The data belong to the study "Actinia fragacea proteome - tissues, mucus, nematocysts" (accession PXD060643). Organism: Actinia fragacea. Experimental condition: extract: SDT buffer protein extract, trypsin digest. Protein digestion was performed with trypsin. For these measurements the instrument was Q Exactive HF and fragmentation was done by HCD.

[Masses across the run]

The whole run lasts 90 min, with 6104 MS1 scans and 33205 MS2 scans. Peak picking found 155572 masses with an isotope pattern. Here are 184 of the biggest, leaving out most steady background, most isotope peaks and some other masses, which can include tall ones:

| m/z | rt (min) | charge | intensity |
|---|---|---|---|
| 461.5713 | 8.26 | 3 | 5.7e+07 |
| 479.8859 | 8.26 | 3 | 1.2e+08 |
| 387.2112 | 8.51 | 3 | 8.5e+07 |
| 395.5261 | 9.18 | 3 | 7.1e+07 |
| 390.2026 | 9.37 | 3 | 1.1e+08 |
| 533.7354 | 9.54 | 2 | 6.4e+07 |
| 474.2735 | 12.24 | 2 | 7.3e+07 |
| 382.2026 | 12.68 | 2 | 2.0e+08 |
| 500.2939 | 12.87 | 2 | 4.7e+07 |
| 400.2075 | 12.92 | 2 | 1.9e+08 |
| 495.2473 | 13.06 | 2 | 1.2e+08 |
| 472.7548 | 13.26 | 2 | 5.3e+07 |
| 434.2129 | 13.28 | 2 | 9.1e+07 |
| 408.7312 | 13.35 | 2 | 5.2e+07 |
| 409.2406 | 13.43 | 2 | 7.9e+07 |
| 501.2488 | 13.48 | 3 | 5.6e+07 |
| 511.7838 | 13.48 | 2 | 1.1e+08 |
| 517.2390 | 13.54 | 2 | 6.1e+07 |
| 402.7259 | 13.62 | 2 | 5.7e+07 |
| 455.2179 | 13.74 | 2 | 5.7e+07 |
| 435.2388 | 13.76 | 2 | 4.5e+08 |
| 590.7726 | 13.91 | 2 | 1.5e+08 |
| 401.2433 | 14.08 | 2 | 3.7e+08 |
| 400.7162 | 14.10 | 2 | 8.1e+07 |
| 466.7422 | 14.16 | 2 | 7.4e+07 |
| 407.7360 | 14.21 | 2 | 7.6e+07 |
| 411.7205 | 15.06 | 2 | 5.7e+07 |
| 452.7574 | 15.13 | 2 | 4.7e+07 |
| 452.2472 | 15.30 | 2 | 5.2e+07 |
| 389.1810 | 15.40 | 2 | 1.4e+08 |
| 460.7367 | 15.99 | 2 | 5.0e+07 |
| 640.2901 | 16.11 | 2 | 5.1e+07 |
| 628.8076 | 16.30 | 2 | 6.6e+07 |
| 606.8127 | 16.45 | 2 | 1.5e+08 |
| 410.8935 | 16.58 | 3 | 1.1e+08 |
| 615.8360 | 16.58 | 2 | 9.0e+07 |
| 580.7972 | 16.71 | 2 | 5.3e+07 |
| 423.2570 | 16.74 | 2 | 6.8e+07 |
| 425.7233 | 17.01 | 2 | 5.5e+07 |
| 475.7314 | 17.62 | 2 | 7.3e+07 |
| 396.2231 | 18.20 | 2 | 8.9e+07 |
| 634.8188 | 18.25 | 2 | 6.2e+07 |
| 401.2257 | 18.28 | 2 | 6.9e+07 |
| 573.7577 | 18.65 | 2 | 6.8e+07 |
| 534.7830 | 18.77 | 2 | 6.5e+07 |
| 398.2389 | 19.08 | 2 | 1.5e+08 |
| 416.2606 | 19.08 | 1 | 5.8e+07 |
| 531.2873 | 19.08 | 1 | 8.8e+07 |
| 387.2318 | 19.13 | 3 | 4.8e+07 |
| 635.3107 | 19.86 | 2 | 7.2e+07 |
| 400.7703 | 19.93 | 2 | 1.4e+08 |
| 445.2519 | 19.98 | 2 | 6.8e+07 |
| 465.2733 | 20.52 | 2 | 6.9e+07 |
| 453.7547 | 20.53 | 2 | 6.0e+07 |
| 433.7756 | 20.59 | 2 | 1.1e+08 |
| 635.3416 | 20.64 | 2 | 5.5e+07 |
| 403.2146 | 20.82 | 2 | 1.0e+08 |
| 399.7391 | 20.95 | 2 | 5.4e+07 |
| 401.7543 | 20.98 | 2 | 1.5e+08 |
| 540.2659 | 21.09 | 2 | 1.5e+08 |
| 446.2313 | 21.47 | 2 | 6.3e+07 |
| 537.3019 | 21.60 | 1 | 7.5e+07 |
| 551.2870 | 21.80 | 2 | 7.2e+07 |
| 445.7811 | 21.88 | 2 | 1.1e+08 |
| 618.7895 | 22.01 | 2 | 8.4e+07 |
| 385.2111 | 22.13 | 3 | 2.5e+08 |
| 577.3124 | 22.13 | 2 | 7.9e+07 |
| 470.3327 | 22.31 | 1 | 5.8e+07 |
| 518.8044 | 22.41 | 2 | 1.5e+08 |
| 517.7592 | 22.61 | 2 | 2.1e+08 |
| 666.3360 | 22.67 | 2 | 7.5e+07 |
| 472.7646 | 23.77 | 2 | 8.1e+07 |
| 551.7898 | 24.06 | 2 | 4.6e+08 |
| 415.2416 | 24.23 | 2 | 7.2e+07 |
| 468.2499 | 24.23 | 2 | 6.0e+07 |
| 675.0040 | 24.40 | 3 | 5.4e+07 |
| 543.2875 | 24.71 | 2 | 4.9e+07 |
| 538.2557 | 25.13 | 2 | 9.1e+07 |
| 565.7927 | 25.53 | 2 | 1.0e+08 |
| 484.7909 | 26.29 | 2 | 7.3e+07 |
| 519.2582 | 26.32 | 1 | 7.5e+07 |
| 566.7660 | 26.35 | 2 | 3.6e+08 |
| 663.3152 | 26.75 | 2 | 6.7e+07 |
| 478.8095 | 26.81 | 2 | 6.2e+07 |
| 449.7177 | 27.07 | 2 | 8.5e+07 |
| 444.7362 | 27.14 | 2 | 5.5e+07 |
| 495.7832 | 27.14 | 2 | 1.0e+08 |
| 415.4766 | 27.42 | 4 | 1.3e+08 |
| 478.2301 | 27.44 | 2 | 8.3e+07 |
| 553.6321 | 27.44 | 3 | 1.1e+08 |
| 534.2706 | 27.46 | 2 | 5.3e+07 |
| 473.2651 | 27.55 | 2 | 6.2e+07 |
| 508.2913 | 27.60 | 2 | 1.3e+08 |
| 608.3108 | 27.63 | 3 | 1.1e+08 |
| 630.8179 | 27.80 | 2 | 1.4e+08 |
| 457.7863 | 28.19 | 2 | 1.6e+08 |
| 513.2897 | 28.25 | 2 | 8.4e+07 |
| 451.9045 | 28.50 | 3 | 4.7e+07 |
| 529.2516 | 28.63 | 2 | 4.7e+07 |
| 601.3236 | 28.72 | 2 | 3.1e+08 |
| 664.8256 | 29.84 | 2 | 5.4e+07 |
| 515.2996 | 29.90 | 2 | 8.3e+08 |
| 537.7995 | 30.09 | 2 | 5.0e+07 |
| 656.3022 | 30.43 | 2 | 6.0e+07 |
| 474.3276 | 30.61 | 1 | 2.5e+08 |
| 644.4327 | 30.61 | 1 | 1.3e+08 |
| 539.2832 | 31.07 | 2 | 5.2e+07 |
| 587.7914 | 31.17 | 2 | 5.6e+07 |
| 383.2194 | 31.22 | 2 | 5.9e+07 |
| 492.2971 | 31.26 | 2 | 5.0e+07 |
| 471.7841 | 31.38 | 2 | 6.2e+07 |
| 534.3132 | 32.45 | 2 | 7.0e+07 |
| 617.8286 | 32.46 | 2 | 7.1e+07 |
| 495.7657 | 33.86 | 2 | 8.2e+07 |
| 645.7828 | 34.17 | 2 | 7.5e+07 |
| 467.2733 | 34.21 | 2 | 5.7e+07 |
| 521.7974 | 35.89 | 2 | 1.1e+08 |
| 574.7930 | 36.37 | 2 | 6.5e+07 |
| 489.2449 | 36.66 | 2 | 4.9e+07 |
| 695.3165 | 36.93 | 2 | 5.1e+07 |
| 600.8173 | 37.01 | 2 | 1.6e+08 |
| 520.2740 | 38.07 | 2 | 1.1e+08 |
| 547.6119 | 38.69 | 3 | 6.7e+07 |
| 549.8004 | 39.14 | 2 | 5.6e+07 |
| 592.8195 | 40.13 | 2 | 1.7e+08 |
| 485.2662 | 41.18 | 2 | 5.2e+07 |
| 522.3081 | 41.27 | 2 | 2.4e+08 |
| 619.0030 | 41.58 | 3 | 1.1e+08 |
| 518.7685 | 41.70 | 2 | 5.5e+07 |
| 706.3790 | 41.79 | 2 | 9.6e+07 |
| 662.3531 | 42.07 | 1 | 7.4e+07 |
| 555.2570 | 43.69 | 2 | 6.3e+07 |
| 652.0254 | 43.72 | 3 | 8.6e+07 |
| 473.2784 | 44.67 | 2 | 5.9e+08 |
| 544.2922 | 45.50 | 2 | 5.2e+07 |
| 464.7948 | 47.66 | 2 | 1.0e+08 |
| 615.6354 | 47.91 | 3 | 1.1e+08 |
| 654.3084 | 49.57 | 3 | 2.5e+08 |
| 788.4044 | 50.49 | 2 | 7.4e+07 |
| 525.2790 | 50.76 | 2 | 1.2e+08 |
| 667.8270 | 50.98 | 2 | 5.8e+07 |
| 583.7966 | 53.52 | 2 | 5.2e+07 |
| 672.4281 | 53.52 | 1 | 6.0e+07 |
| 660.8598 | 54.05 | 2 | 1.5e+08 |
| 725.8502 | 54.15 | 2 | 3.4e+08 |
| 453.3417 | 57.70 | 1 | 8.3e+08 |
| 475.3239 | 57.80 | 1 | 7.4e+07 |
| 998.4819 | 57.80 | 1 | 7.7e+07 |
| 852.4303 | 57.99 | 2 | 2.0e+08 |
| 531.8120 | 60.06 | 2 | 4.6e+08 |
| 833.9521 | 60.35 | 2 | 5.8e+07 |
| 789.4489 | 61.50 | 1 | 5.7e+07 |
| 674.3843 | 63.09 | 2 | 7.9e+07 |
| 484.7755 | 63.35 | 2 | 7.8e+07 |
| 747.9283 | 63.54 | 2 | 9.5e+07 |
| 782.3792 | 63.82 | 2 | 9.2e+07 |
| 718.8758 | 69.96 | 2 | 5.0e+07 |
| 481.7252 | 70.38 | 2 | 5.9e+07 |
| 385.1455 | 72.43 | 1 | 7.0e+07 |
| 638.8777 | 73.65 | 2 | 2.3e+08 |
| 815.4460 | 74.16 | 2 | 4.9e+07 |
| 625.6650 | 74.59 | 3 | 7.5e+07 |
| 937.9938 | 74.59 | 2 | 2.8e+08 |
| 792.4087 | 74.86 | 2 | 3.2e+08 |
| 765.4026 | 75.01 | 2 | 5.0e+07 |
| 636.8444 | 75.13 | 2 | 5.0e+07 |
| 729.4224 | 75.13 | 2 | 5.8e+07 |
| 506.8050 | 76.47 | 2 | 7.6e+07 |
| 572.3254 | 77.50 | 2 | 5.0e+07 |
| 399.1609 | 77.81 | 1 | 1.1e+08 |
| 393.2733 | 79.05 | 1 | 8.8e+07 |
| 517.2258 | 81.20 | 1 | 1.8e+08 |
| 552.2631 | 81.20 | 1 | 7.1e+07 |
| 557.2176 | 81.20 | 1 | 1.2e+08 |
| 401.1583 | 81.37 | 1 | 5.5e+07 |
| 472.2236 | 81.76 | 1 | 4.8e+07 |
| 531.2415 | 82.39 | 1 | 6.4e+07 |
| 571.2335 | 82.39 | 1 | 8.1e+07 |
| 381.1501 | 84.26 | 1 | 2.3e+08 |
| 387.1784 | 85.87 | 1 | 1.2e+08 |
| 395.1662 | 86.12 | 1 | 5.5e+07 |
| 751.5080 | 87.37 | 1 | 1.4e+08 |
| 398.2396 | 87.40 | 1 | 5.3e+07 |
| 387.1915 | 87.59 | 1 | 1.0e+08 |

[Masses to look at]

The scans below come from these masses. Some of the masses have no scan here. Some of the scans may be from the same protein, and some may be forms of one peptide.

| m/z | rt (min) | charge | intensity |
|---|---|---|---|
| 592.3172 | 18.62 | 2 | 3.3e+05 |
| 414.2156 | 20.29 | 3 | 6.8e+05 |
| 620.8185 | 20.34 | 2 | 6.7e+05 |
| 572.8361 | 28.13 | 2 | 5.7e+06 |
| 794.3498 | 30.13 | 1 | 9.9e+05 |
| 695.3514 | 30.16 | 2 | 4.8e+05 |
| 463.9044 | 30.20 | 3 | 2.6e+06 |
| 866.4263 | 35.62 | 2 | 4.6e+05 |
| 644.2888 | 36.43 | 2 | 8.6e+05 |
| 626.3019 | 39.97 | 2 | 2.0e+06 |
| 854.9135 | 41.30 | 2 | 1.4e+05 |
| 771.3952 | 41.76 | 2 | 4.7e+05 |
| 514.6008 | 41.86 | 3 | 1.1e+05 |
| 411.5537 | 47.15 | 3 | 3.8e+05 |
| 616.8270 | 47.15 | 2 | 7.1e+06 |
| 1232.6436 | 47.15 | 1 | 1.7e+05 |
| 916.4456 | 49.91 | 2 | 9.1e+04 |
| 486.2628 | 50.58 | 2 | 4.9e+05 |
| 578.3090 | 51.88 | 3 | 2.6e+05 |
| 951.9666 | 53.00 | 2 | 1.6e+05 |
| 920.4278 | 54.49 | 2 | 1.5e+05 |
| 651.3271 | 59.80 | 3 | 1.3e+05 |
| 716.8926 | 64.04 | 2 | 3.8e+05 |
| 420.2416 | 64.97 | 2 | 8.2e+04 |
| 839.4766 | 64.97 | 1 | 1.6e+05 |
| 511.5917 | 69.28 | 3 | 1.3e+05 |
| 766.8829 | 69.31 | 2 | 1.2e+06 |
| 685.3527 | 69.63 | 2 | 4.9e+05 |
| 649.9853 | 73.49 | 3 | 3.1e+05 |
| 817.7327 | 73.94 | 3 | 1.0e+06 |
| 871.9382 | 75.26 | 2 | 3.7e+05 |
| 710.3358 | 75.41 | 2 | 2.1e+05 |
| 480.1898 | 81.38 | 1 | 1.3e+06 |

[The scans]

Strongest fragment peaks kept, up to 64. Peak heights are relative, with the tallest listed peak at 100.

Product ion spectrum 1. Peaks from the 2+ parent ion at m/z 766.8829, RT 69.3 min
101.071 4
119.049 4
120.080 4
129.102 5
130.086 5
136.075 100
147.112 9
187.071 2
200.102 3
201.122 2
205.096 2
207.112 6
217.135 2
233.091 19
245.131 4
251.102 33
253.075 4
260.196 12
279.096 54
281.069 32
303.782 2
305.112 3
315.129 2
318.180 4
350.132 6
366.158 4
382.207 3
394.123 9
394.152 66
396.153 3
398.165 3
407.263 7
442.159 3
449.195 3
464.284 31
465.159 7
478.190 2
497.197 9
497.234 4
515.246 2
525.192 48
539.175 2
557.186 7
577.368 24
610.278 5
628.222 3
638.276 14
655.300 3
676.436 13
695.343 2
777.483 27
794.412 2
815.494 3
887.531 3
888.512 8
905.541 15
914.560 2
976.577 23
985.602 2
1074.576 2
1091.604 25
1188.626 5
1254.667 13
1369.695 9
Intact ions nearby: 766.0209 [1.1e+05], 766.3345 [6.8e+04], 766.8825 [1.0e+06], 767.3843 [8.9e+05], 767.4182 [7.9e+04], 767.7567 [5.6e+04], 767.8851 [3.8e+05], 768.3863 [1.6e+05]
Peak labels: y1 +K (147.112); y2 +L (260.196); y3 +F (407.263); y4 +G (464.284); y5 +I (577.368); y6 +V (676.436); y7 +T (777.483); y8 +Q (905.541); y9 +A (976.577); y10 +D (1091.604); y11 +Y (1254.667); y12 +D (1369.695); b2 +YD (279.096); b3 +Y (442.159); b4 +D (557.186); b5 +A (628.222); y1-H2O (129.102); y1-NH3 (130.086); y8-H2O (887.531); y8-NH3 (888.512); y10-NH3 (1074.576); b4-H2O (539.175); a2 (251.102); internal-DA (187.071); internal-AQ (200.102); internal-TV (201.122); internal-GF (205.096); internal-DAQ (315.129); internal-IGF (318.180); internal-YDA (350.132); internal-DYD (394.123); internal-DYDA (465.159); internal-YDAQ (478.190); immonium Q (101.071); immonium F (120.080); immonium Y (136.075)
Peptide matches:
- YDYDAQTVIGFLK [very high]

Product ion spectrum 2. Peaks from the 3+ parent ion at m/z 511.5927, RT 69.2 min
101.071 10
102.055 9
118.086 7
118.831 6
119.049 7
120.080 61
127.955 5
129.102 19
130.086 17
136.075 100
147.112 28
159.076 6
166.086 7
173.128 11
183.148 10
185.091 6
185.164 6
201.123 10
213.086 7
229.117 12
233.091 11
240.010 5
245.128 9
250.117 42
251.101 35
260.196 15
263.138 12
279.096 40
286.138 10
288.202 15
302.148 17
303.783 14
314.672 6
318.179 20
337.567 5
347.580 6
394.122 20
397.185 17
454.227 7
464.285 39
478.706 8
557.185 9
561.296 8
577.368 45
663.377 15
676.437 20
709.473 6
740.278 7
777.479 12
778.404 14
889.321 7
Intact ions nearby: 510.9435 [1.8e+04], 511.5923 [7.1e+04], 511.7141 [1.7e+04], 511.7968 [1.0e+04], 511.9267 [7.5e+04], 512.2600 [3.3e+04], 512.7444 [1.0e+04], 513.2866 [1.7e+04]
The same neutral mass as scan 1, at another charge and at about the same time. Recurring here: that scan's b2, b4, y1, y2, y4, y5, y6 and y7.
Peak labels: y1 +K (147.112); y2 +L (260.196); y4 +GF (464.285); y5 +I (577.368); y6 +V (676.437); y7 +T (777.479); b2 +YD (279.096); b4 +YD (557.185); y1-H2O (129.102); y1-NH3 (130.086); a2 (251.101); internal-TV-CO (173.128); internal-TV (201.123); internal-IGF (318.179); internal-DYD (394.122); immonium Q (101.071); immonium F (120.080); immonium Y (136.075)
Peptide matches:
- YDYDAQTVIGFLK [very high]

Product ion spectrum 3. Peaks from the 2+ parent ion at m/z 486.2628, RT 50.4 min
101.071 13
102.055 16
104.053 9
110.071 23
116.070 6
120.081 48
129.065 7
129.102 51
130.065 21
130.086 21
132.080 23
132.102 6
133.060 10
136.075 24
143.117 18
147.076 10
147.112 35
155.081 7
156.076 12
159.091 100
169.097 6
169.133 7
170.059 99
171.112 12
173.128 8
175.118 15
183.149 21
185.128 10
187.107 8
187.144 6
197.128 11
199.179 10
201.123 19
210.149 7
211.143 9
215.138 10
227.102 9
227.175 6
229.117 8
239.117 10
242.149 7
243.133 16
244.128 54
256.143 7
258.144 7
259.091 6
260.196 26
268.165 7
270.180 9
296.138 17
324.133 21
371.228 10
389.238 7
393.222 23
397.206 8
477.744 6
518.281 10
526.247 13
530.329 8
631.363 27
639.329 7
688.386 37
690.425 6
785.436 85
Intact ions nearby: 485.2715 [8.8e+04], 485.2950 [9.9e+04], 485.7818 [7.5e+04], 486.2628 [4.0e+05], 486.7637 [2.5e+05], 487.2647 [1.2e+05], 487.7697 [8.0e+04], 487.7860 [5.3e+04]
Peak labels: y1 +K (147.112); y2 +L (260.196); y3 +E (389.238); y4 +E (518.281); y5 +L (631.363); y6 +G (688.386); y7 +P (785.436); y7 2+ (393.222); y1-H2O (129.102); y1-NH3 (130.086); y3-H2O (371.228); a2 (256.143); prec-NH3 2+ (477.744); internal-PGL (268.165); internal-PGLE (397.206); internal-PGLEE (526.247); internal-PGLEEL (639.329); immonium E (102.055); immonium W (159.091)
Peptide matches:
- WPGLEELK [very high]

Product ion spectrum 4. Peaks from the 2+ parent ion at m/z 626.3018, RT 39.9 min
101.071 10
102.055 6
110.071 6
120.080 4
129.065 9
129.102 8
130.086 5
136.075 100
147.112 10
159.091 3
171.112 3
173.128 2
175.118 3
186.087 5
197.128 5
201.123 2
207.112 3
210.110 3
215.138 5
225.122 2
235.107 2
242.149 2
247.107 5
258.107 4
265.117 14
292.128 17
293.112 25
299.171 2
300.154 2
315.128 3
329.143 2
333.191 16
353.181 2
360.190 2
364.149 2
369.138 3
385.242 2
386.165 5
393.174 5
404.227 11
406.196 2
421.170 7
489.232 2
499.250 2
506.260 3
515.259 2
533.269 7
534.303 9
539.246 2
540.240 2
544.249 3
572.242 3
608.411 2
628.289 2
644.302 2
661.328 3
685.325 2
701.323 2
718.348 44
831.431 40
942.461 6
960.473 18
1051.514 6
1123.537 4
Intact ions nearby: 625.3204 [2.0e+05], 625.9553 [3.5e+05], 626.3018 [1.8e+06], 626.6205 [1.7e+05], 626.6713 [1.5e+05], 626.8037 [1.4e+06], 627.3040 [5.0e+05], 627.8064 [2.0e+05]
Peak labels: y1 +K (147.112); y2 +W (333.191); y3 +A (404.227); y4 +E (533.269); y5 +Q (661.328); y6 +G (718.348); y7 +L (831.431); y8 +E (960.473); y9 +Y (1123.537); b2 +GA (129.065); b3 +Y (292.128); b4 +E (421.170); y1-H2O (129.102); y1-NH3 (130.086); y4-H2O (515.259); y5-NH3 (644.302); y8-H2O (942.461); b7-H2O (701.323); a2 (101.071); a4 (393.174); internal-LG (171.112); internal-GQ (186.087); internal-AY-CO (207.112); internal-AY (235.107); internal-QE (258.107); internal-YE-CO (265.117); internal-YE (293.112); internal-LGQ (299.171); internal-ELG (300.154); internal-GQE (315.128); internal-QEA (329.143); internal-AYE (364.149); internal-GQEA (386.165); internal-YEL (406.196); immonium E (102.055); immonium Y (136.075); immonium W (159.091)
Peptide matches:
- GAYELGQEAWK [very high]

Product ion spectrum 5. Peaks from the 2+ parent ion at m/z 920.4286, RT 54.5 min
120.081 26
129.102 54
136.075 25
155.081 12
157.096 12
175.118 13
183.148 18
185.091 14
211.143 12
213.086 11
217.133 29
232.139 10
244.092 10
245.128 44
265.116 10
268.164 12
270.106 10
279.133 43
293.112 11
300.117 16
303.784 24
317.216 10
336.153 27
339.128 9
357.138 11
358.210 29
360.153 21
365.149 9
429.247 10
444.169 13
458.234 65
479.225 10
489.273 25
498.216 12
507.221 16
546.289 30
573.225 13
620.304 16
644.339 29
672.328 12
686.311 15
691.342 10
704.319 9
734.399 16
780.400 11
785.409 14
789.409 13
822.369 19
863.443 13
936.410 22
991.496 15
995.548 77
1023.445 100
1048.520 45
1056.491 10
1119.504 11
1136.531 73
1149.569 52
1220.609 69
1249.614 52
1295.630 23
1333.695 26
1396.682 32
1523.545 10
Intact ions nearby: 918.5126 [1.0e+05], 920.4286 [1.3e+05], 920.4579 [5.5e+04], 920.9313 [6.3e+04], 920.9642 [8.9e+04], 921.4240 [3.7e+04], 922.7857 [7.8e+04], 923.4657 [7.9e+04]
Peak labels: no ion series assigned
Peptide matches: no reliable match

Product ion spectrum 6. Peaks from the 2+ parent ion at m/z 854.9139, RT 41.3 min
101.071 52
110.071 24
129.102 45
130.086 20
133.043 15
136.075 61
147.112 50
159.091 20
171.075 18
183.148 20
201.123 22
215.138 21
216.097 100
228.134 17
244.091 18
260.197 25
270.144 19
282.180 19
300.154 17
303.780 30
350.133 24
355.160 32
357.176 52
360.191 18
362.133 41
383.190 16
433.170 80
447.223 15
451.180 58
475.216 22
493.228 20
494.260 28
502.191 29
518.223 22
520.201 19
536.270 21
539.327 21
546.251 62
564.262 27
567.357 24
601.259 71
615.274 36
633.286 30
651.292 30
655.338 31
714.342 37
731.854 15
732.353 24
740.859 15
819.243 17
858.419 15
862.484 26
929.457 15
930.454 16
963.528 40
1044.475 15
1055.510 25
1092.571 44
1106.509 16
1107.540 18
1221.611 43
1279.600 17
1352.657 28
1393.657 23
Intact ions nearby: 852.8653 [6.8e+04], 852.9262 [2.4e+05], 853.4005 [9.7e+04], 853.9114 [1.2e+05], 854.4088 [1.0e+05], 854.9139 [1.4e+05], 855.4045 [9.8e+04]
Peak labels: y1 +K (147.112); y2 +L (260.197); y8 (862.484); y9 +T (963.528); y10 +E (1092.571); y11 +E (1221.611); y12 +M (1352.657); y13 2+ +Q (740.859); b3 +LDQ (357.176); y1-H2O (129.102); y1-NH3 (130.086); y13-H2O 2+ (731.854); y13-NH3 2+ (732.353); a2 (201.123); immonium Q (101.071)
Peptide matches:
- LDQMEETSTDTVVLK [very high]

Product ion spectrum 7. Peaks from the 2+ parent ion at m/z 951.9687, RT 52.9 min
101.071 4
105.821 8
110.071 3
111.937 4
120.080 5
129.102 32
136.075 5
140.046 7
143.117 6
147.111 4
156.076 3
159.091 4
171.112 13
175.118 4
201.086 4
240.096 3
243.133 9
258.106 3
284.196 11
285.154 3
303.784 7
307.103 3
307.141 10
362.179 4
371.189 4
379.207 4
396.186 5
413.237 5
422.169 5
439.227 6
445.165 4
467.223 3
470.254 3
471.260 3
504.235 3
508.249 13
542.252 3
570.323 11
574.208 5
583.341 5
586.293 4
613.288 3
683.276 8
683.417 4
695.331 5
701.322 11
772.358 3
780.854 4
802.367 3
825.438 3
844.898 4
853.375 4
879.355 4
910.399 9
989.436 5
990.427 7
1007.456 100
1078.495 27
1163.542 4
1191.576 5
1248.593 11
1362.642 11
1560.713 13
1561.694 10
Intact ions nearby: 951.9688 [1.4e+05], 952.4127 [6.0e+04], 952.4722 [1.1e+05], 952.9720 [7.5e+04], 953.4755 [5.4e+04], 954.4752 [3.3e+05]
Peak labels: y1 +K (147.111); y2 +C(+57.02) (307.141); y3 +D (422.169); y5 +NF (683.276); y7 +GL (853.375); y8 +G (910.399); y9 +P (1007.456); y9 2+ (504.235); y10 +A (1078.495); y11 +L (1191.576); y12 +G (1248.593); y13 +N (1362.642); b2 +AV (171.112); b3 +I (284.196); b4 +E (413.237); b8 (825.438); y1-H2O (129.102); y9-H2O (989.436); y9-NH3 (990.427); b7-NH3 (695.331); a2 (143.117); internal-EQ-H2O (240.096); internal-IE (243.133); internal-EQ (258.106); internal-NGL (285.154); internal-IEQ (371.189); internal-PGGLN (439.227); internal-VIEQ (470.254); internal-PGGLNF (586.293); immonium Q (101.071); immonium F (120.080)
Peptide matches:
- AVIEQNGLAPGGLNFDC(+57.02)K [very high]

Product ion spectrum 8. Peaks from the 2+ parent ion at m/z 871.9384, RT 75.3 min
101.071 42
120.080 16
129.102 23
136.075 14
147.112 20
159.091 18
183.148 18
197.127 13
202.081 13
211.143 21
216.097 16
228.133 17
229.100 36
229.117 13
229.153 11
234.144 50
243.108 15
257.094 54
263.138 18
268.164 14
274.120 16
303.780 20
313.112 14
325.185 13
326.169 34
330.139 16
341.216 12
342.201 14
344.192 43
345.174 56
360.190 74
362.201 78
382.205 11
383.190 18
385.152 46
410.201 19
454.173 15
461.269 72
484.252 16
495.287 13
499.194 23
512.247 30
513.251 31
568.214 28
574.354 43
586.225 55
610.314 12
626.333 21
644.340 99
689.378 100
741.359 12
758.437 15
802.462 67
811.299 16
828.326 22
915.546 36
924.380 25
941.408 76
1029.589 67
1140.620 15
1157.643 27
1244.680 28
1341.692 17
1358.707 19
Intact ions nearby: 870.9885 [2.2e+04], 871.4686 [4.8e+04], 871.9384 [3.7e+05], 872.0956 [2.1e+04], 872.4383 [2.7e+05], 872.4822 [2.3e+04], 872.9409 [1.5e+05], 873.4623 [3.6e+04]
Peak labels: y1 +K (147.112); y2 +S (234.144); y3 +Q (362.201); y4 +V (461.269); y5 +L (574.354); y6 +D (689.378); y7 +I (802.462); y8 +L (915.546); y9 +N (1029.589); y10 +Q (1157.643); y11 +S (1244.680); y12 +N (1358.707); b2 +C(+39.99)L (257.094); b3 +Q (385.152); b4 +N (499.194); b5 +S (586.225); b7 +QN (828.326); b8 +L (941.408); y1-H2O (129.102); y3-H2O (344.192); y3-NH3 (345.174); y10-NH3 (1140.620); y12-NH3 (1341.692); b5-H2O (568.214); b7-NH3 (811.299); b8-NH3 (924.380); a2 (229.100); internal-NS (202.081); internal-SQ (216.097); internal-NL (228.133); internal-ID (229.117); internal-QN (243.108); internal-QNS (330.139); internal-NLI (341.216); internal-LID (342.201); immonium Q (101.071)
Peptide matches:
- C(+39.99)LQNSQNLIDLVQSK [moderate]

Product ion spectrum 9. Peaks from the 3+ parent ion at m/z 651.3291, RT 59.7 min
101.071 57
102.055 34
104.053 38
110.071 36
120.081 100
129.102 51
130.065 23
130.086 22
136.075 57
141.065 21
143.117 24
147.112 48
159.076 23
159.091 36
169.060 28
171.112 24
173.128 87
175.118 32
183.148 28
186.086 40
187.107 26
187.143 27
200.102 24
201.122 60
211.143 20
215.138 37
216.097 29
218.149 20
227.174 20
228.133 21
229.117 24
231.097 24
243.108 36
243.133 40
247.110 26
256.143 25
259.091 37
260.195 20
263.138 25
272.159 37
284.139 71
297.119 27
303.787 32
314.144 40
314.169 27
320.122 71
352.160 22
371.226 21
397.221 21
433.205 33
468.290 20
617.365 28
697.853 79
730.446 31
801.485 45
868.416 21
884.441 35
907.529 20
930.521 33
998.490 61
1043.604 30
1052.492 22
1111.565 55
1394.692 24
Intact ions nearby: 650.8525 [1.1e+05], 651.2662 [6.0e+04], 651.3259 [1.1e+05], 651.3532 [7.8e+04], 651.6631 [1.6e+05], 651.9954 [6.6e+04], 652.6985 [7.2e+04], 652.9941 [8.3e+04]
Peak labels: y1 +K (147.112); y2 +A (218.149); y4 +HL (468.290); y8 (884.441); y9 +N (998.490); y10 +L (1111.565); y12 +PW (1394.692); y12 2+ (697.853); b2 +AN (186.086); b3 +Q (314.144); y1-H2O (129.102); y1-NH3 (130.086); y2-NH3 (201.122); b2-NH3 (169.060); b3-NH3 (297.119); internal-LPW (397.221); immonium Q (101.071); immonium E (102.055); immonium M (104.053); immonium H (110.071); immonium W (159.091)
Peptide matches:
- ANQMLPWLNSAEEHLAK [very high]

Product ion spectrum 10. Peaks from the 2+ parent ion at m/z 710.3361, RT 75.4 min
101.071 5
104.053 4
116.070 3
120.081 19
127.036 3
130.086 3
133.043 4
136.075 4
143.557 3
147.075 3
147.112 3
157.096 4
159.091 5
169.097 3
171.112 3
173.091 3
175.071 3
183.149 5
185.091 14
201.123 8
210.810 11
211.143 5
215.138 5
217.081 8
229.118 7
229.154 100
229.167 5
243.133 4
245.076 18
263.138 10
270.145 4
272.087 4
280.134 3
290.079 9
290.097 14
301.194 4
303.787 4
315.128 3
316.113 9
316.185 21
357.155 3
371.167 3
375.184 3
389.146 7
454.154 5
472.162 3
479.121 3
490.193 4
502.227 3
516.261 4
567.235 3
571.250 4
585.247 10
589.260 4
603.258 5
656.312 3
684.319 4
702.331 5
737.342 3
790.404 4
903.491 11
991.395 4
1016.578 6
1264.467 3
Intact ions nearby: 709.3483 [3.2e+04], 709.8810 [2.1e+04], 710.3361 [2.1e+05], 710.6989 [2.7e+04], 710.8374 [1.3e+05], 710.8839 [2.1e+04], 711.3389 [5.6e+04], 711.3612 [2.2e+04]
Peak labels: y2 +PL (229.154); y3 +S (316.185); b2 +DE (245.076); b3 +A (316.113); b6 +SSI (603.258); b7 +V (702.331); b9 +C(+57.02)E (991.395); y2-H2O (211.143); b5-H2O (472.162); b6-H2O (585.247); b7-H2O (684.319); a2 (217.081); internal-SS-CO (147.075); internal-SP-CO (157.096); internal-SS (175.071); internal-SP (185.091); internal-SI (201.123); internal-EI-CO (215.138); internal-EI (243.133); internal-C(+57.02)E (290.079); internal-VC(+57.02)E (389.146); internal-C(+57.02)EIS (490.193); internal-IVC(+57.02)E (502.227); immonium C(cam) (133.043)
Peptide matches:
- DEASSIVC(+57.02)EISPL [very high]

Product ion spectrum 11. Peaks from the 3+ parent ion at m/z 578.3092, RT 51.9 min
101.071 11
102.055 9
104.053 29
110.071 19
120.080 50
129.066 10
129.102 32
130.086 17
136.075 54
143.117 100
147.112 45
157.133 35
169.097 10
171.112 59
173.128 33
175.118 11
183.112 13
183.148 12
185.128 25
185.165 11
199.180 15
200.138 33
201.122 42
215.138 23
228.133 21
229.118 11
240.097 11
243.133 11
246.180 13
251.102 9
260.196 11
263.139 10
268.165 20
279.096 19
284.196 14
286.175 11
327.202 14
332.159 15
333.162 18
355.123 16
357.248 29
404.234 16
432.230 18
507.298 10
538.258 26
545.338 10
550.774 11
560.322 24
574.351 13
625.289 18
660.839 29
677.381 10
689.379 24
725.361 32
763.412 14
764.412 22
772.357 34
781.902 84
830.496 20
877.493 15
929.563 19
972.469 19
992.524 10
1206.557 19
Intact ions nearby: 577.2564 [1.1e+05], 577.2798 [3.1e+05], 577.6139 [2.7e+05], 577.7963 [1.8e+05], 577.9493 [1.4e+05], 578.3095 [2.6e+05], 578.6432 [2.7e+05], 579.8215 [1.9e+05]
Peak labels: y1 +K (147.112); y2 +L (260.196); y3 +P (357.248); y11 2+ (660.839); y12 2+ +E (725.361); y13 2+ +L (781.902); b2 +AV (171.112); b3 +L (284.196); y1-H2O (129.102); y1-NH3 (130.086); a2 (143.117); internal-FSP (332.159); immonium E (102.055); immonium F (120.080)
Peptide matches:
- AVLESLREDEFSPLK [high]

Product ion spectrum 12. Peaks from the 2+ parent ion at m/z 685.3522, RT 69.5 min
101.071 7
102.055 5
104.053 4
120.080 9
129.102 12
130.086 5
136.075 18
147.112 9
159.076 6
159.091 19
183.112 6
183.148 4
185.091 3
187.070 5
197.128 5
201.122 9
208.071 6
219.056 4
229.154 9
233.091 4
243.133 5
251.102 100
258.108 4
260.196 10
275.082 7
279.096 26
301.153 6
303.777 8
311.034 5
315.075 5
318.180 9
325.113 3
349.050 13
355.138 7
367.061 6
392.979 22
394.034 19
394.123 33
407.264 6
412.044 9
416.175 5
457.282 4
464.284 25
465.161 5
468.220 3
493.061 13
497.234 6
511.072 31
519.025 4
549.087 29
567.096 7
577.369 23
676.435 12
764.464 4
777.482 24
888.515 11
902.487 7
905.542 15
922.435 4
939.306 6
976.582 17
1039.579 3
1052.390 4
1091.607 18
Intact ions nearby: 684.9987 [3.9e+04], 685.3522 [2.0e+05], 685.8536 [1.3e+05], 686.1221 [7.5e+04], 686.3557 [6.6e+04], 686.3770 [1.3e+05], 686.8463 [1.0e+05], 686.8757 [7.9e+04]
Compared with scan 1, this peptide measures about 163.06 Da lighter. Recurring here: that scan's y3, y4, y5, y6, y7, y8, y9 and y10. Moved by the same mass: that scan's b3 to 279.096 (b2 here), b4 to 394.123 (b3 here), b5 to 465.161 (b4 here).
Peak labels: y1 +K (147.112); y2 +L (260.196); y3 +F (407.264); y4 +G (464.284); y5 +I (577.369); y6 +V (676.435); y7 +T (777.482); y8 +Q (905.542); y9 +A (976.582); y10 +D (1091.607); b2 +DY (279.096); b3 +D (394.123); b4 +A (465.161); y1-H2O (129.102); y1-NH3 (130.086); y8-NH3 (888.515); a2 (251.102); internal-DA-CO (159.076); internal-TV-H2O (183.112); internal-DA (187.070); internal-TV (201.122); internal-IGF (318.180); internal-DAQT (416.175); immonium Q (101.071); immonium F (120.080); immonium Y (136.075)
Peptide matches:
- DYDAQTVIGFLK [very high]

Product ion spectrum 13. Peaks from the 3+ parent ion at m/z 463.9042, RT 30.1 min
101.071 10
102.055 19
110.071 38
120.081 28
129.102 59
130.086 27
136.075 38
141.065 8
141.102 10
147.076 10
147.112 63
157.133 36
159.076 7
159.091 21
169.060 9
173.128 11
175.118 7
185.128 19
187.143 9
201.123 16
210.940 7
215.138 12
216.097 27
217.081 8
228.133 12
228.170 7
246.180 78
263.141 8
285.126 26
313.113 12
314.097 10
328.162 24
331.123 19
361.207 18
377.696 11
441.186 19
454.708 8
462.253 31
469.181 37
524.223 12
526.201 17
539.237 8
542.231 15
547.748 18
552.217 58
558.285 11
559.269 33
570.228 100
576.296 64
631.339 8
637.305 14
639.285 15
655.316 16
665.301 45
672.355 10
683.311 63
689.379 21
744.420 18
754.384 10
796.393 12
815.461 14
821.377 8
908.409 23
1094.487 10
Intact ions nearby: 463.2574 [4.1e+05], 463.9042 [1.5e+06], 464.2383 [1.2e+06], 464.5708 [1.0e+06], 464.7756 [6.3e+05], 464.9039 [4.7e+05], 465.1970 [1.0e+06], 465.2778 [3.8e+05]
Peak labels: y1 +K (147.112); y2 +V (246.180); y3 +D (361.207); y4 +T (462.253); y5 +N (576.296); y6 +L (689.379); y1-H2O (129.102); y1-NH3 (130.086); y2-H2O (228.170); y5-H2O (558.285); y5-NH3 (559.269); y6-NH3 (672.355); b2-H2O (169.060); b4-H2O (469.181); b5-H2O (570.228); b6-H2O (683.311); b7-H2O (796.393); a1 (102.055); a2 (159.076); internal-TL-CO (187.143); internal-TL (215.138); internal-NT (216.097); internal-TD (217.081); internal-LN (228.133); internal-NTD-H2O (313.113); internal-NTD (331.123); immonium H (110.071); immonium Y (136.075)
Peptide matches:
- EGYHTLLNTDVK [very high]

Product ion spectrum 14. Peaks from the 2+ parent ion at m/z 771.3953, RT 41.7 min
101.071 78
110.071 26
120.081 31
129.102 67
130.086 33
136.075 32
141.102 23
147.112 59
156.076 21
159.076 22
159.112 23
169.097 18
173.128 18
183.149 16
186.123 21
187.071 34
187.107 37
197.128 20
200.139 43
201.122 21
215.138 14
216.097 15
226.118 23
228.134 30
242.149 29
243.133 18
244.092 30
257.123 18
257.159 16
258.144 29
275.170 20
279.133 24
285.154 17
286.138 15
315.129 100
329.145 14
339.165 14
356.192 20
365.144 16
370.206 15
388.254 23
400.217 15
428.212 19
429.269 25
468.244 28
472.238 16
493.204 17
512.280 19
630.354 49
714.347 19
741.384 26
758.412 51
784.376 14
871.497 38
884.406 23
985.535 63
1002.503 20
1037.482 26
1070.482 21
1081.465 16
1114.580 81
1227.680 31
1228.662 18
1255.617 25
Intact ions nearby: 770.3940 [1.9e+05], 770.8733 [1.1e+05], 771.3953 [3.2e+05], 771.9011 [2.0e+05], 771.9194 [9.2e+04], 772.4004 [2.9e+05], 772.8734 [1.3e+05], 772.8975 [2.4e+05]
Peak labels: y1 +K (147.112); y2 +Q (275.170); y3 +L (388.254); y5 +NQ (630.354); y6 +Q (758.412); y7 +L (871.497); y8 +N (985.535); y9 +E (1114.580); b2 +AD (187.071); b3 +Q (315.129); b4 +L (428.212); b7 +ENL (784.376); y1-H2O (129.102); y1-NH3 (130.086); y2-H2O (257.159); y2-NH3 (258.144); y6-NH3 (741.384); a2 (159.076); a4 (400.217); internal-NLQ (356.192); internal-QLQ (370.206); immonium Q (101.071)
Peptide matches:
- ADQLENLQNQLQK [very high]

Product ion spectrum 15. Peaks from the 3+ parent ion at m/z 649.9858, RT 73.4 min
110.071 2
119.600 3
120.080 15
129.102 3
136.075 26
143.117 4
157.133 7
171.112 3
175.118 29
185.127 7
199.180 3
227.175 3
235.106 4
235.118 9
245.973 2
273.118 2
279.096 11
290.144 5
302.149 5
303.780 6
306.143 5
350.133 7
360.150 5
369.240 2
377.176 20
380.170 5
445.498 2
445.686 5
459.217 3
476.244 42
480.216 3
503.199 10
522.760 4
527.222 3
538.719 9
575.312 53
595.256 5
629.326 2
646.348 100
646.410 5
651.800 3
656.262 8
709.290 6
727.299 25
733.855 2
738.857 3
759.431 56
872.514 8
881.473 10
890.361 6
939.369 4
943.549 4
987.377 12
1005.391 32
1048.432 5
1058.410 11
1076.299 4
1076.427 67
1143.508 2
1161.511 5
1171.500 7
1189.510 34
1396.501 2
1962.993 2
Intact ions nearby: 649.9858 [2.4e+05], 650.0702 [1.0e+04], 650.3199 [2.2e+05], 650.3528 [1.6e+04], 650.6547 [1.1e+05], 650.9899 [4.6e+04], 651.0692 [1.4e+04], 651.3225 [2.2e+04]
Peak labels: y1 +R (175.118); y2 +D (290.144); y3 +S (377.176); y4 +V (476.244); y5 +V (575.312); y6 +A (646.348); y7 +L (759.431); y8 +L (872.514); y9 +A (943.549); b2 +HP (235.118); b4 +YE (527.222); b5 +E (656.262); b6 +A (727.299); b7 +Y (890.361); b7 2+ (445.686); b8 +D (1005.391); b8 2+ (503.199); b9 +A (1076.427); b9 2+ (538.719); b10 +L (1189.510); b10 2+ (595.256); b11 2+ +L (651.800); y2-NH3 (273.118); y3-NH3 (360.150); y4-NH3 (459.217); y6-NH3 (629.326); b3-H2O (380.170); b6-H2O (709.290); b8-H2O (987.377); b9-H2O (1058.410); b10-H2O (1171.500); a9 (1048.432); a10 (1161.511); internal-AV-CO (143.117); internal-AL-CO (157.133); internal-AV (171.112); internal-AL (185.127); internal-LL-CO (199.180); internal-LL (227.175); internal-AY (235.106); internal-YD (279.096); internal-AYD (350.133); immonium H (110.071); immonium Y (136.075)
Peptide matches:
- HPYEEAYDALLAVVSDR [very high]

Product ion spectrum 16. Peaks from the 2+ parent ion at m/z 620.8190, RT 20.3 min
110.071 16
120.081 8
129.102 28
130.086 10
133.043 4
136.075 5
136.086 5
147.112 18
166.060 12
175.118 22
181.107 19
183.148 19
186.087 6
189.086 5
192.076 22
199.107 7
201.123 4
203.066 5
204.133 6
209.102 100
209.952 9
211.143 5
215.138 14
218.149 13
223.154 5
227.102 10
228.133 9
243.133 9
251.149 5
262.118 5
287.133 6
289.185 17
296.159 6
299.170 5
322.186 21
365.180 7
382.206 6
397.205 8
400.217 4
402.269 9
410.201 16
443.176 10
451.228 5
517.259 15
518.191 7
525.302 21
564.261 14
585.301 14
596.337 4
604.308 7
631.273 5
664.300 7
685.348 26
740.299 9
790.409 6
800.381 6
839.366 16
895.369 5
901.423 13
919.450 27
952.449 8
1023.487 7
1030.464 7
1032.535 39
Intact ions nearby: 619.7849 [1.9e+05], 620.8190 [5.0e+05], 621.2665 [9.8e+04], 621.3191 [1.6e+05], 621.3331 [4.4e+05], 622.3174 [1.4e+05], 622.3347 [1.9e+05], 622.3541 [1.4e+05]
Peak labels: y1 +K (147.112); y2 +A (218.149); y3 +A (289.185); y4 +I (402.269); y7 +EC(+57.02)V (790.409); y8 +E (919.450); y9 +I (1032.535); y10 2+ +H (585.301); b2 +AH (209.102); b3 +I (322.186); b4 +E (451.228); b6 +EC(+57.02) (740.299); b7 +V (839.366); b8 +I (952.449); b9 +A (1023.487); y1-H2O (129.102); y1-NH3 (130.086); y2-NH3 (201.123); a2 (181.107); internal-IE-CO (215.138); internal-HI-CO (223.154); internal-IE (243.133); internal-HI (251.149); internal-EEC(+57.02)V (518.191); immonium H (110.071); immonium C(cam) (133.043)
Peptide matches:
- AHIEEC(+57.02)VIAAK [very high]

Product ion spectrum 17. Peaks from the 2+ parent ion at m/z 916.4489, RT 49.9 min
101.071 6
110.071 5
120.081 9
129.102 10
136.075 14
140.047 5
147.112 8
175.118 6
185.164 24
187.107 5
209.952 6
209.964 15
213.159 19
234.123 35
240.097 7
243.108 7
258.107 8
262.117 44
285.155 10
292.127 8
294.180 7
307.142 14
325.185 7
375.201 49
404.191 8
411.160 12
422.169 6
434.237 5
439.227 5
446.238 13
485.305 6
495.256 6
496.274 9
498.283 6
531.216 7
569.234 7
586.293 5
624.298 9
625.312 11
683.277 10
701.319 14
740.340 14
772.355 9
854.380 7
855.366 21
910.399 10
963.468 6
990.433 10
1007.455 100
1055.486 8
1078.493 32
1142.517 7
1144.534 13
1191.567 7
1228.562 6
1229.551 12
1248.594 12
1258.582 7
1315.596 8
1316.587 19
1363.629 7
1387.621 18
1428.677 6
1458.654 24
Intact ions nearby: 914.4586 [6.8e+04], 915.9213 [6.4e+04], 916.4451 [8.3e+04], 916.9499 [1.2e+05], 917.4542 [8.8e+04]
Against scan 7, this peptide measures about 71.04 Da lighter. The peaks in common include scan 7's y2, y3, y5, y8, y9, y10, y11 and y12. Moved by the same mass: that scan's b3 to 213.159 (b2 here).
Peak labels: y1 +K (147.112); y2 +C(+57.02) (307.142); y3 +D (422.169); y4 +F (569.234); y5 +N (683.277); y8 +GGL (910.399); y9 +P (1007.455); y10 +A (1078.493); y11 +L (1191.567); y12 +G (1248.594); b2 +VI (213.159); y1-H2O (129.102); y9-NH3 (990.433); b6-NH3 (624.298); a2 (185.164); internal-NGL (285.155); internal-PGGL (325.185); internal-LNF (375.201); internal-PGGLN (439.227); internal-PGGLNF (586.293); immonium Q (101.071); immonium F (120.081)
Peptide matches:
- VIEQNGLAPGGLNFDC(+57.02)K [very high]

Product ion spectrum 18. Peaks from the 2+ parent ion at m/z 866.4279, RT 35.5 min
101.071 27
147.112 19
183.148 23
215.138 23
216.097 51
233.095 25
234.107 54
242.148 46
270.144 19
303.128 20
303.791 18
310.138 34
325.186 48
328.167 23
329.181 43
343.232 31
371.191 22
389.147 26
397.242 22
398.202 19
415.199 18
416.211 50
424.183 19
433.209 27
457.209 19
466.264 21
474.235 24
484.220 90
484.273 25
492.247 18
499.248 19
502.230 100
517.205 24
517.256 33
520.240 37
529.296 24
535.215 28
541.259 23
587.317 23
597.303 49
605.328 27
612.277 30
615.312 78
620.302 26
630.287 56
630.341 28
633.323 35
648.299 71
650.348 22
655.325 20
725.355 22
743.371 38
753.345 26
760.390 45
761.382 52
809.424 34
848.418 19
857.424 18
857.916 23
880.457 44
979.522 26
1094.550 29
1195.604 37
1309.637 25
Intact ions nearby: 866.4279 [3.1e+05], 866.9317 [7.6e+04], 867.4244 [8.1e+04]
Peak labels: y1 +K (147.112); y3 +PV (343.232); y7 (809.424); y8 +A (880.457); y9 +V (979.522); y10 +D (1094.550); y11 +T (1195.604); y12 +N (1309.637); y12 2+ (655.325); y14 2+ +PL (760.390); b3 +(-17.03)-QTP (310.138); b7 (753.345); b5-NH3 (520.240); b6-H2O (620.302); prec-H2O 2+ (857.424); prec-NH3 2+ (857.916); internal-PLN (325.186); internal-LNT (329.181); internal-PLNTD (541.259); immonium Q (101.071)
Peptide matches:
- (-17.03)-QTPLNTDVASHQNPVK [high]

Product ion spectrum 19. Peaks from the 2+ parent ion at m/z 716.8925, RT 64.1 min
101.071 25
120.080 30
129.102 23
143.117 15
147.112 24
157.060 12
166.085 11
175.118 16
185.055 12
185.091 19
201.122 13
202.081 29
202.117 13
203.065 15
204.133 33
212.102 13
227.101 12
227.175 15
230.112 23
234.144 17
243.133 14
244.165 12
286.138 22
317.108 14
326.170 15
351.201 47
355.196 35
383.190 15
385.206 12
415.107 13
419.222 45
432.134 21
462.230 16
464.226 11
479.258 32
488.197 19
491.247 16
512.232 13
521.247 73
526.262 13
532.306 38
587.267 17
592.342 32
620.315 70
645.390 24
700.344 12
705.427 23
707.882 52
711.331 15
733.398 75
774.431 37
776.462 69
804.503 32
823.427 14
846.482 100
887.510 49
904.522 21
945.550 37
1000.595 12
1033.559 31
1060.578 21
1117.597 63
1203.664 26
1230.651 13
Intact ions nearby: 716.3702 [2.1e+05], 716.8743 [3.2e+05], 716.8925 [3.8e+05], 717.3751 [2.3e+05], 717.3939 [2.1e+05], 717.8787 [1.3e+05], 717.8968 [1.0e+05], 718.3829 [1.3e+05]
Peak labels: y1 +K (147.112); y2 +G (204.133); y3 +F (351.201); y4 +Q (479.258); y5 +L (592.342); y6 +L (705.427); y7 +A (776.462); y8 +Q (904.522); y9 +E (1033.559); y11 +GL (1203.664); b2 +QT (230.112); y1-H2O (129.102); y4-NH3 (462.230); b2-H2O (212.102); b4-NH3 (383.190); b5-NH3 (512.232); b7-NH3 (711.331); b8-H2O (823.427); a1 (101.071); a2 (202.117); prec-H2O 2+ (707.882); immonium F (120.080)
Peptide matches:
- QTGLEQALLQFGK [very high]
Likely interfering peptide: SDIGDVLLVGGMTR (2+), giving y1 (175.118); b2 (203.065); y4 (464.226); b5 (488.197); y5 (521.247); b6 (587.267); y6 (620.315); b7 (700.344); y7 (733.398); y8 (846.482); y9 (945.550); y10 (1060.578); y11 (1117.597)

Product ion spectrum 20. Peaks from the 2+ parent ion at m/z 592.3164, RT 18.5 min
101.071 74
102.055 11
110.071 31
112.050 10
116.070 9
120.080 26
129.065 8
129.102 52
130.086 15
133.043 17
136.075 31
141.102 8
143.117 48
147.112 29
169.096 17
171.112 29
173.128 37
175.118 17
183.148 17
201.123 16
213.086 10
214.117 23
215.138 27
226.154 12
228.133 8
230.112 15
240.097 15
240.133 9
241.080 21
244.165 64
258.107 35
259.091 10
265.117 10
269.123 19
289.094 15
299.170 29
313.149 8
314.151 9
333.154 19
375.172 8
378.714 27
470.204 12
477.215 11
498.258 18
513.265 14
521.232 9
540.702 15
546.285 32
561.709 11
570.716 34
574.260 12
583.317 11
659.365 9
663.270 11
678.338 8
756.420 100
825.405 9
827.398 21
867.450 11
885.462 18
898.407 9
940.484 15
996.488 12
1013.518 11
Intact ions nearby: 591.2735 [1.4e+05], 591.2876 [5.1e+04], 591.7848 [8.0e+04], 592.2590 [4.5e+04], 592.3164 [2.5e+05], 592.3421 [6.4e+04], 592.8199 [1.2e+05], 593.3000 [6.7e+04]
Peak labels: y1 +K (147.112); y2 +P (244.165); y5 +STN (546.285); y6 +I (659.365); y7 +P (756.420); y7 2+ (378.714); y8 +E (885.462); y9 +Q (1013.518); b2 +AV (171.112); b3 +Q (299.170); y1-H2O (129.102); y1-NH3 (130.086); y2-H2O (226.154); y8-H2O (867.450); y9-NH3 (996.488); y9-H2O 2+ (498.258); a2 (143.117); prec-H2O 2+ (583.317); internal-TNP (313.149); internal-PISTN (513.265); immonium Q (101.071); immonium E (102.055)
Peptide matches:
- AVQEPISTNPK [very high]

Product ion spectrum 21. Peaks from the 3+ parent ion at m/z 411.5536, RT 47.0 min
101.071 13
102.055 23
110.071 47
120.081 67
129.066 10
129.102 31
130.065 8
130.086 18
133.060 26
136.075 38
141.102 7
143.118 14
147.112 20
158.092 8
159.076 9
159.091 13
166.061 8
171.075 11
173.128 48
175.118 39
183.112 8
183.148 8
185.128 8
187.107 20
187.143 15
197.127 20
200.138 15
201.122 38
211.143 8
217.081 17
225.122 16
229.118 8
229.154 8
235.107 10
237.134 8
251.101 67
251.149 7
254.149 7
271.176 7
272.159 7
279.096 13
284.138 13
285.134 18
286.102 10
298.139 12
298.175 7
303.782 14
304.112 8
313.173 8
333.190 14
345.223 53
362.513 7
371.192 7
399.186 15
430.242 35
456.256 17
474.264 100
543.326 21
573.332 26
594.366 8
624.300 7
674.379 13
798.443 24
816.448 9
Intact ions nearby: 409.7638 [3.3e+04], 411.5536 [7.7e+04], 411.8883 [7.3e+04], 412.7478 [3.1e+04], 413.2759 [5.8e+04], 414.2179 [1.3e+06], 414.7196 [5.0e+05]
Peak labels: y1 +R (175.118); y3 +GL (345.223); y4 +E (474.264); y5 +V (573.332); y6 +T (674.379); y8 +AA (816.448); b2 +TD (217.081); b3 +S (304.112); y1-NH3 (158.092); y2-NH3 (271.176); y4-H2O (456.256); y8-H2O (798.443); b3-H2O (286.102); b4-H2O (399.186); internal-SIA-H2O (254.149); internal-SIA (272.159); immonium E (102.055)
Peptide matches:
- TDSIAATVEGLR [very high]

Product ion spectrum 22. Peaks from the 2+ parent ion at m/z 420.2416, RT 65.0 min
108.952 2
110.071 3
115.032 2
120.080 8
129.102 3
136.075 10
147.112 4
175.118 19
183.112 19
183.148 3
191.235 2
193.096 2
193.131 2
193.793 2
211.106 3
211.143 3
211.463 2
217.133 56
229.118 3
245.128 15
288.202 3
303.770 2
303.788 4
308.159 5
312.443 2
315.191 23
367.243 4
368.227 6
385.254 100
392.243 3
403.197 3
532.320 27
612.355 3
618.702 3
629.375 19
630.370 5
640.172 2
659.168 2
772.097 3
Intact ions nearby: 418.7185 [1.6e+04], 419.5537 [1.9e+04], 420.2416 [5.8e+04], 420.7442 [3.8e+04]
Peak labels: y1 +R (175.118); y2 +L (288.202); y3 +P (385.254); y4 +F (532.320); y5 +P (629.375); y5 2+ (315.191); b2 +(-17.03)-QV (211.106); b3 +P (308.159); y3-H2O (367.243); y3-NH3 (368.227); b2-H2O (193.096); a2 (183.112); internal-PL-CO (183.148); internal-PL (211.143); internal-PF-CO (217.133); internal-PF (245.128); immonium F (120.080)
Peptide matches:
- (-17.03)-QVPFPLR [high]

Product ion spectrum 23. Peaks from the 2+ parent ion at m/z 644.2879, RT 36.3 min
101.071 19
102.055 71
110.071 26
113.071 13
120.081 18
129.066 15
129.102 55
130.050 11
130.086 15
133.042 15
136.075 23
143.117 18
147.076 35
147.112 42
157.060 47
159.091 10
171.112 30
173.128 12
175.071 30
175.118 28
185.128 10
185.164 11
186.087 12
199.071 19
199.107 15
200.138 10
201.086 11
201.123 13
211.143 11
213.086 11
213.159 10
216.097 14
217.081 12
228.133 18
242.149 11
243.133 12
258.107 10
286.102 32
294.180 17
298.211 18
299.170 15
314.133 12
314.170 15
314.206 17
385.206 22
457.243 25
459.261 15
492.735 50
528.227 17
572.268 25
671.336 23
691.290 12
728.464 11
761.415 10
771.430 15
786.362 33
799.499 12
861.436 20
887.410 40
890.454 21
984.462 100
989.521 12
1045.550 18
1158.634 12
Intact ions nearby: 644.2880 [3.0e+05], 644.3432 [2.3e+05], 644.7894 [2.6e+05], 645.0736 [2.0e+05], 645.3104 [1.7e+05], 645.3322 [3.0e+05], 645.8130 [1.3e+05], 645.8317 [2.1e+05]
Peak labels: y1 +K (147.112); y2 +F (294.180); y3 +Y (457.243); y4 +D (572.268); y5 +V (671.336); y6 +D (786.362); y7 +T (887.410); y8 +P (984.462); y8 2+ (492.735); b2 +SS (175.071); y1-H2O (129.102); y1-NH3 (130.086); b2-H2O (157.060); b3-H2O (286.102); a2 (147.076); internal-PT-CO (171.112); internal-SE-H2O (199.071); internal-PT (199.107); internal-SE (217.081); internal-SEP (314.133); internal-PTDVD (528.227); internal-PTDVDY (691.290); immonium E (102.055); immonium F (120.081); immonium Y (136.075)
Peptide matches:
- SSEPTDVDYFK [very high]

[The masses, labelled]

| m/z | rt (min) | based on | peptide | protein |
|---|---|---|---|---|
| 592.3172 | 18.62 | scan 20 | AVQEPISTNPK | Nesprin-1-like (A0A6P8J3K3) |
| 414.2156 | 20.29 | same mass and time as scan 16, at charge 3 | AHIEEC(+57.02)VIAAK | Pyruvate dehydrogenase E1 component subunit alpha (A0A6P8HRK4) |
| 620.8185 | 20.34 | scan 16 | AHIEEC(+57.02)VIAAK | Pyruvate dehydrogenase E1 component subunit alpha (A0A6P8HRK4) |
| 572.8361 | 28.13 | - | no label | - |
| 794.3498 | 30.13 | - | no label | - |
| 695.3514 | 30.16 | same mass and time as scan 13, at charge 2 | EGYHTLLNTDVK | Xylose isomerase (A0A6P8HMK7) |
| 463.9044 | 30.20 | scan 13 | EGYHTLLNTDVK | Xylose isomerase (A0A6P8HMK7) |
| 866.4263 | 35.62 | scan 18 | (-17.03)-QTPLNTDVASHQNPVK | Nesprin-1-like (A0A6P8J3K3) |
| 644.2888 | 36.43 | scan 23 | SSEPTDVDYFK | Xylose isomerase (A0A6P8HMK7) |
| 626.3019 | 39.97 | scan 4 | GAYELGQEAWK | Uncharacterized protein LOC116291000 (A0A6P8HMV8) |
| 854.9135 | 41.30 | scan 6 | LDQMEETSTDTVVLK | Nesprin-1-like (A0A6P8J3K3) |
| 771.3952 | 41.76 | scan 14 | ADQLENLQNQLQK | Nesprin-1-like (A0A6P8J3K3) |
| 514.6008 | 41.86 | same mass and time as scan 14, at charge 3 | ADQLENLQNQLQK | Nesprin-1-like (A0A6P8J3K3) |
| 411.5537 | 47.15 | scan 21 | TDSIAATVEGLR | Lysosome-associated membrane glycoprotein 5 (A0A6P8HQ03) |
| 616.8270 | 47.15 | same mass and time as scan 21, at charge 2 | TDSIAATVEGLR | Lysosome-associated membrane glycoprotein 5 (A0A6P8HQ03) |
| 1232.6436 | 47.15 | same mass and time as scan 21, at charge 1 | TDSIAATVEGLR | Lysosome-associated membrane glycoprotein 5 (A0A6P8HQ03) |
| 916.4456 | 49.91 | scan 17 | VIEQNGLAPGGLNFDC(+57.02)K | Xylose isomerase (A0A6P8HMK7) |
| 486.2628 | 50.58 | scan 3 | WPGLEELK | Nesprin-1-like (A0A6P8J3K3) |
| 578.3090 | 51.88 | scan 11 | AVLESLREDEFSPLK | UDP-N-acetylglucosamine diphosphorylase (A0A6P8J369) |
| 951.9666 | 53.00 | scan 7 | AVIEQNGLAPGGLNFDC(+57.02)K | Xylose isomerase (A0A6P8HMK7) |
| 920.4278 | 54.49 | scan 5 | no label | - |
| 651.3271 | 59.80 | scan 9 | ANQMLPWLNSAEEHLAK | Nesprin-1-like (A0A6P8J3K3) |
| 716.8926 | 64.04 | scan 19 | QTGLEQALLQFGK | Nesprin-1-like (A0A6P8J3K3) |
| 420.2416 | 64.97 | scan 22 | (-17.03)-QVPFPLR | Uncharacterized protein LOC116291000 (A0A6P8HMV8) |
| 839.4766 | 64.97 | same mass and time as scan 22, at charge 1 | (-17.03)-QVPFPLR | Uncharacterized protein LOC116291000 (A0A6P8HMV8) |
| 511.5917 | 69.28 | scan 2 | YDYDAQTVIGFLK | Xylose isomerase (A0A6P8HMK7) |
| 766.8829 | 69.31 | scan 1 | YDYDAQTVIGFLK | Xylose isomerase (A0A6P8HMK7) |
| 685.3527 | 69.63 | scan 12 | DYDAQTVIGFLK | Xylose isomerase (A0A6P8HMK7) |
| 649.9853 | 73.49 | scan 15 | HPYEEAYDALLAVVSDR | Nesprin-1-like (A0A6P8J3K3) |
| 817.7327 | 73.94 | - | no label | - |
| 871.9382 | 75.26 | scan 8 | C(+39.99)LQNSQNLIDLVQSK (uncertain) | Uncharacterized protein LOC116291000 (A0A6P8HMV8), if the peptide is right |
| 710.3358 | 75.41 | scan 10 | DEASSIVC(+57.02)EISPL | UDP-N-acetylglucosamine diphosphorylase (A0A6P8J369) |
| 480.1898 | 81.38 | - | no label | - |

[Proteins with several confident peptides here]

- Scans 1, 2, 7, 12, 13, 17 and 23: 6 peptides of Xylose isomerase (LOC116290900, A0A6P8HMK7, Actinia tenebrosa). These scans cover residues 15-25, 212-223, 263-275 and 344-361 of its 456 residues.
- Scans 3, 6, 9, 14, 15, 18, 19 and 20: 8 peptides of Nesprin-1-like (LOC116308019, A0A6P8J3K3, Actinia tenebrosa). These scans cover residues 1692-1708, 5350-5366, 7703-7713, 8516-8530, 10639-10651, 10965-10977, 11343-11358 and 11632-11639 of its 13081 residues.
- Scans 4 and 22: 2 peptides of Uncharacterized protein LOC116291000 (LOC116291000, A0A6P8HMV8, Actinia tenebrosa). These scans cover residues 372-382 and 449-455 of its 640 residues. Scan 8 may belong here too.
- Scans 10 and 11: 2 peptides of UDP-N-acetylglucosamine diphosphorylase (LOC116307866, A0A6P8J369, Actinia tenebrosa). These scans cover residues 414-428 and 473-485 of its 529 residues.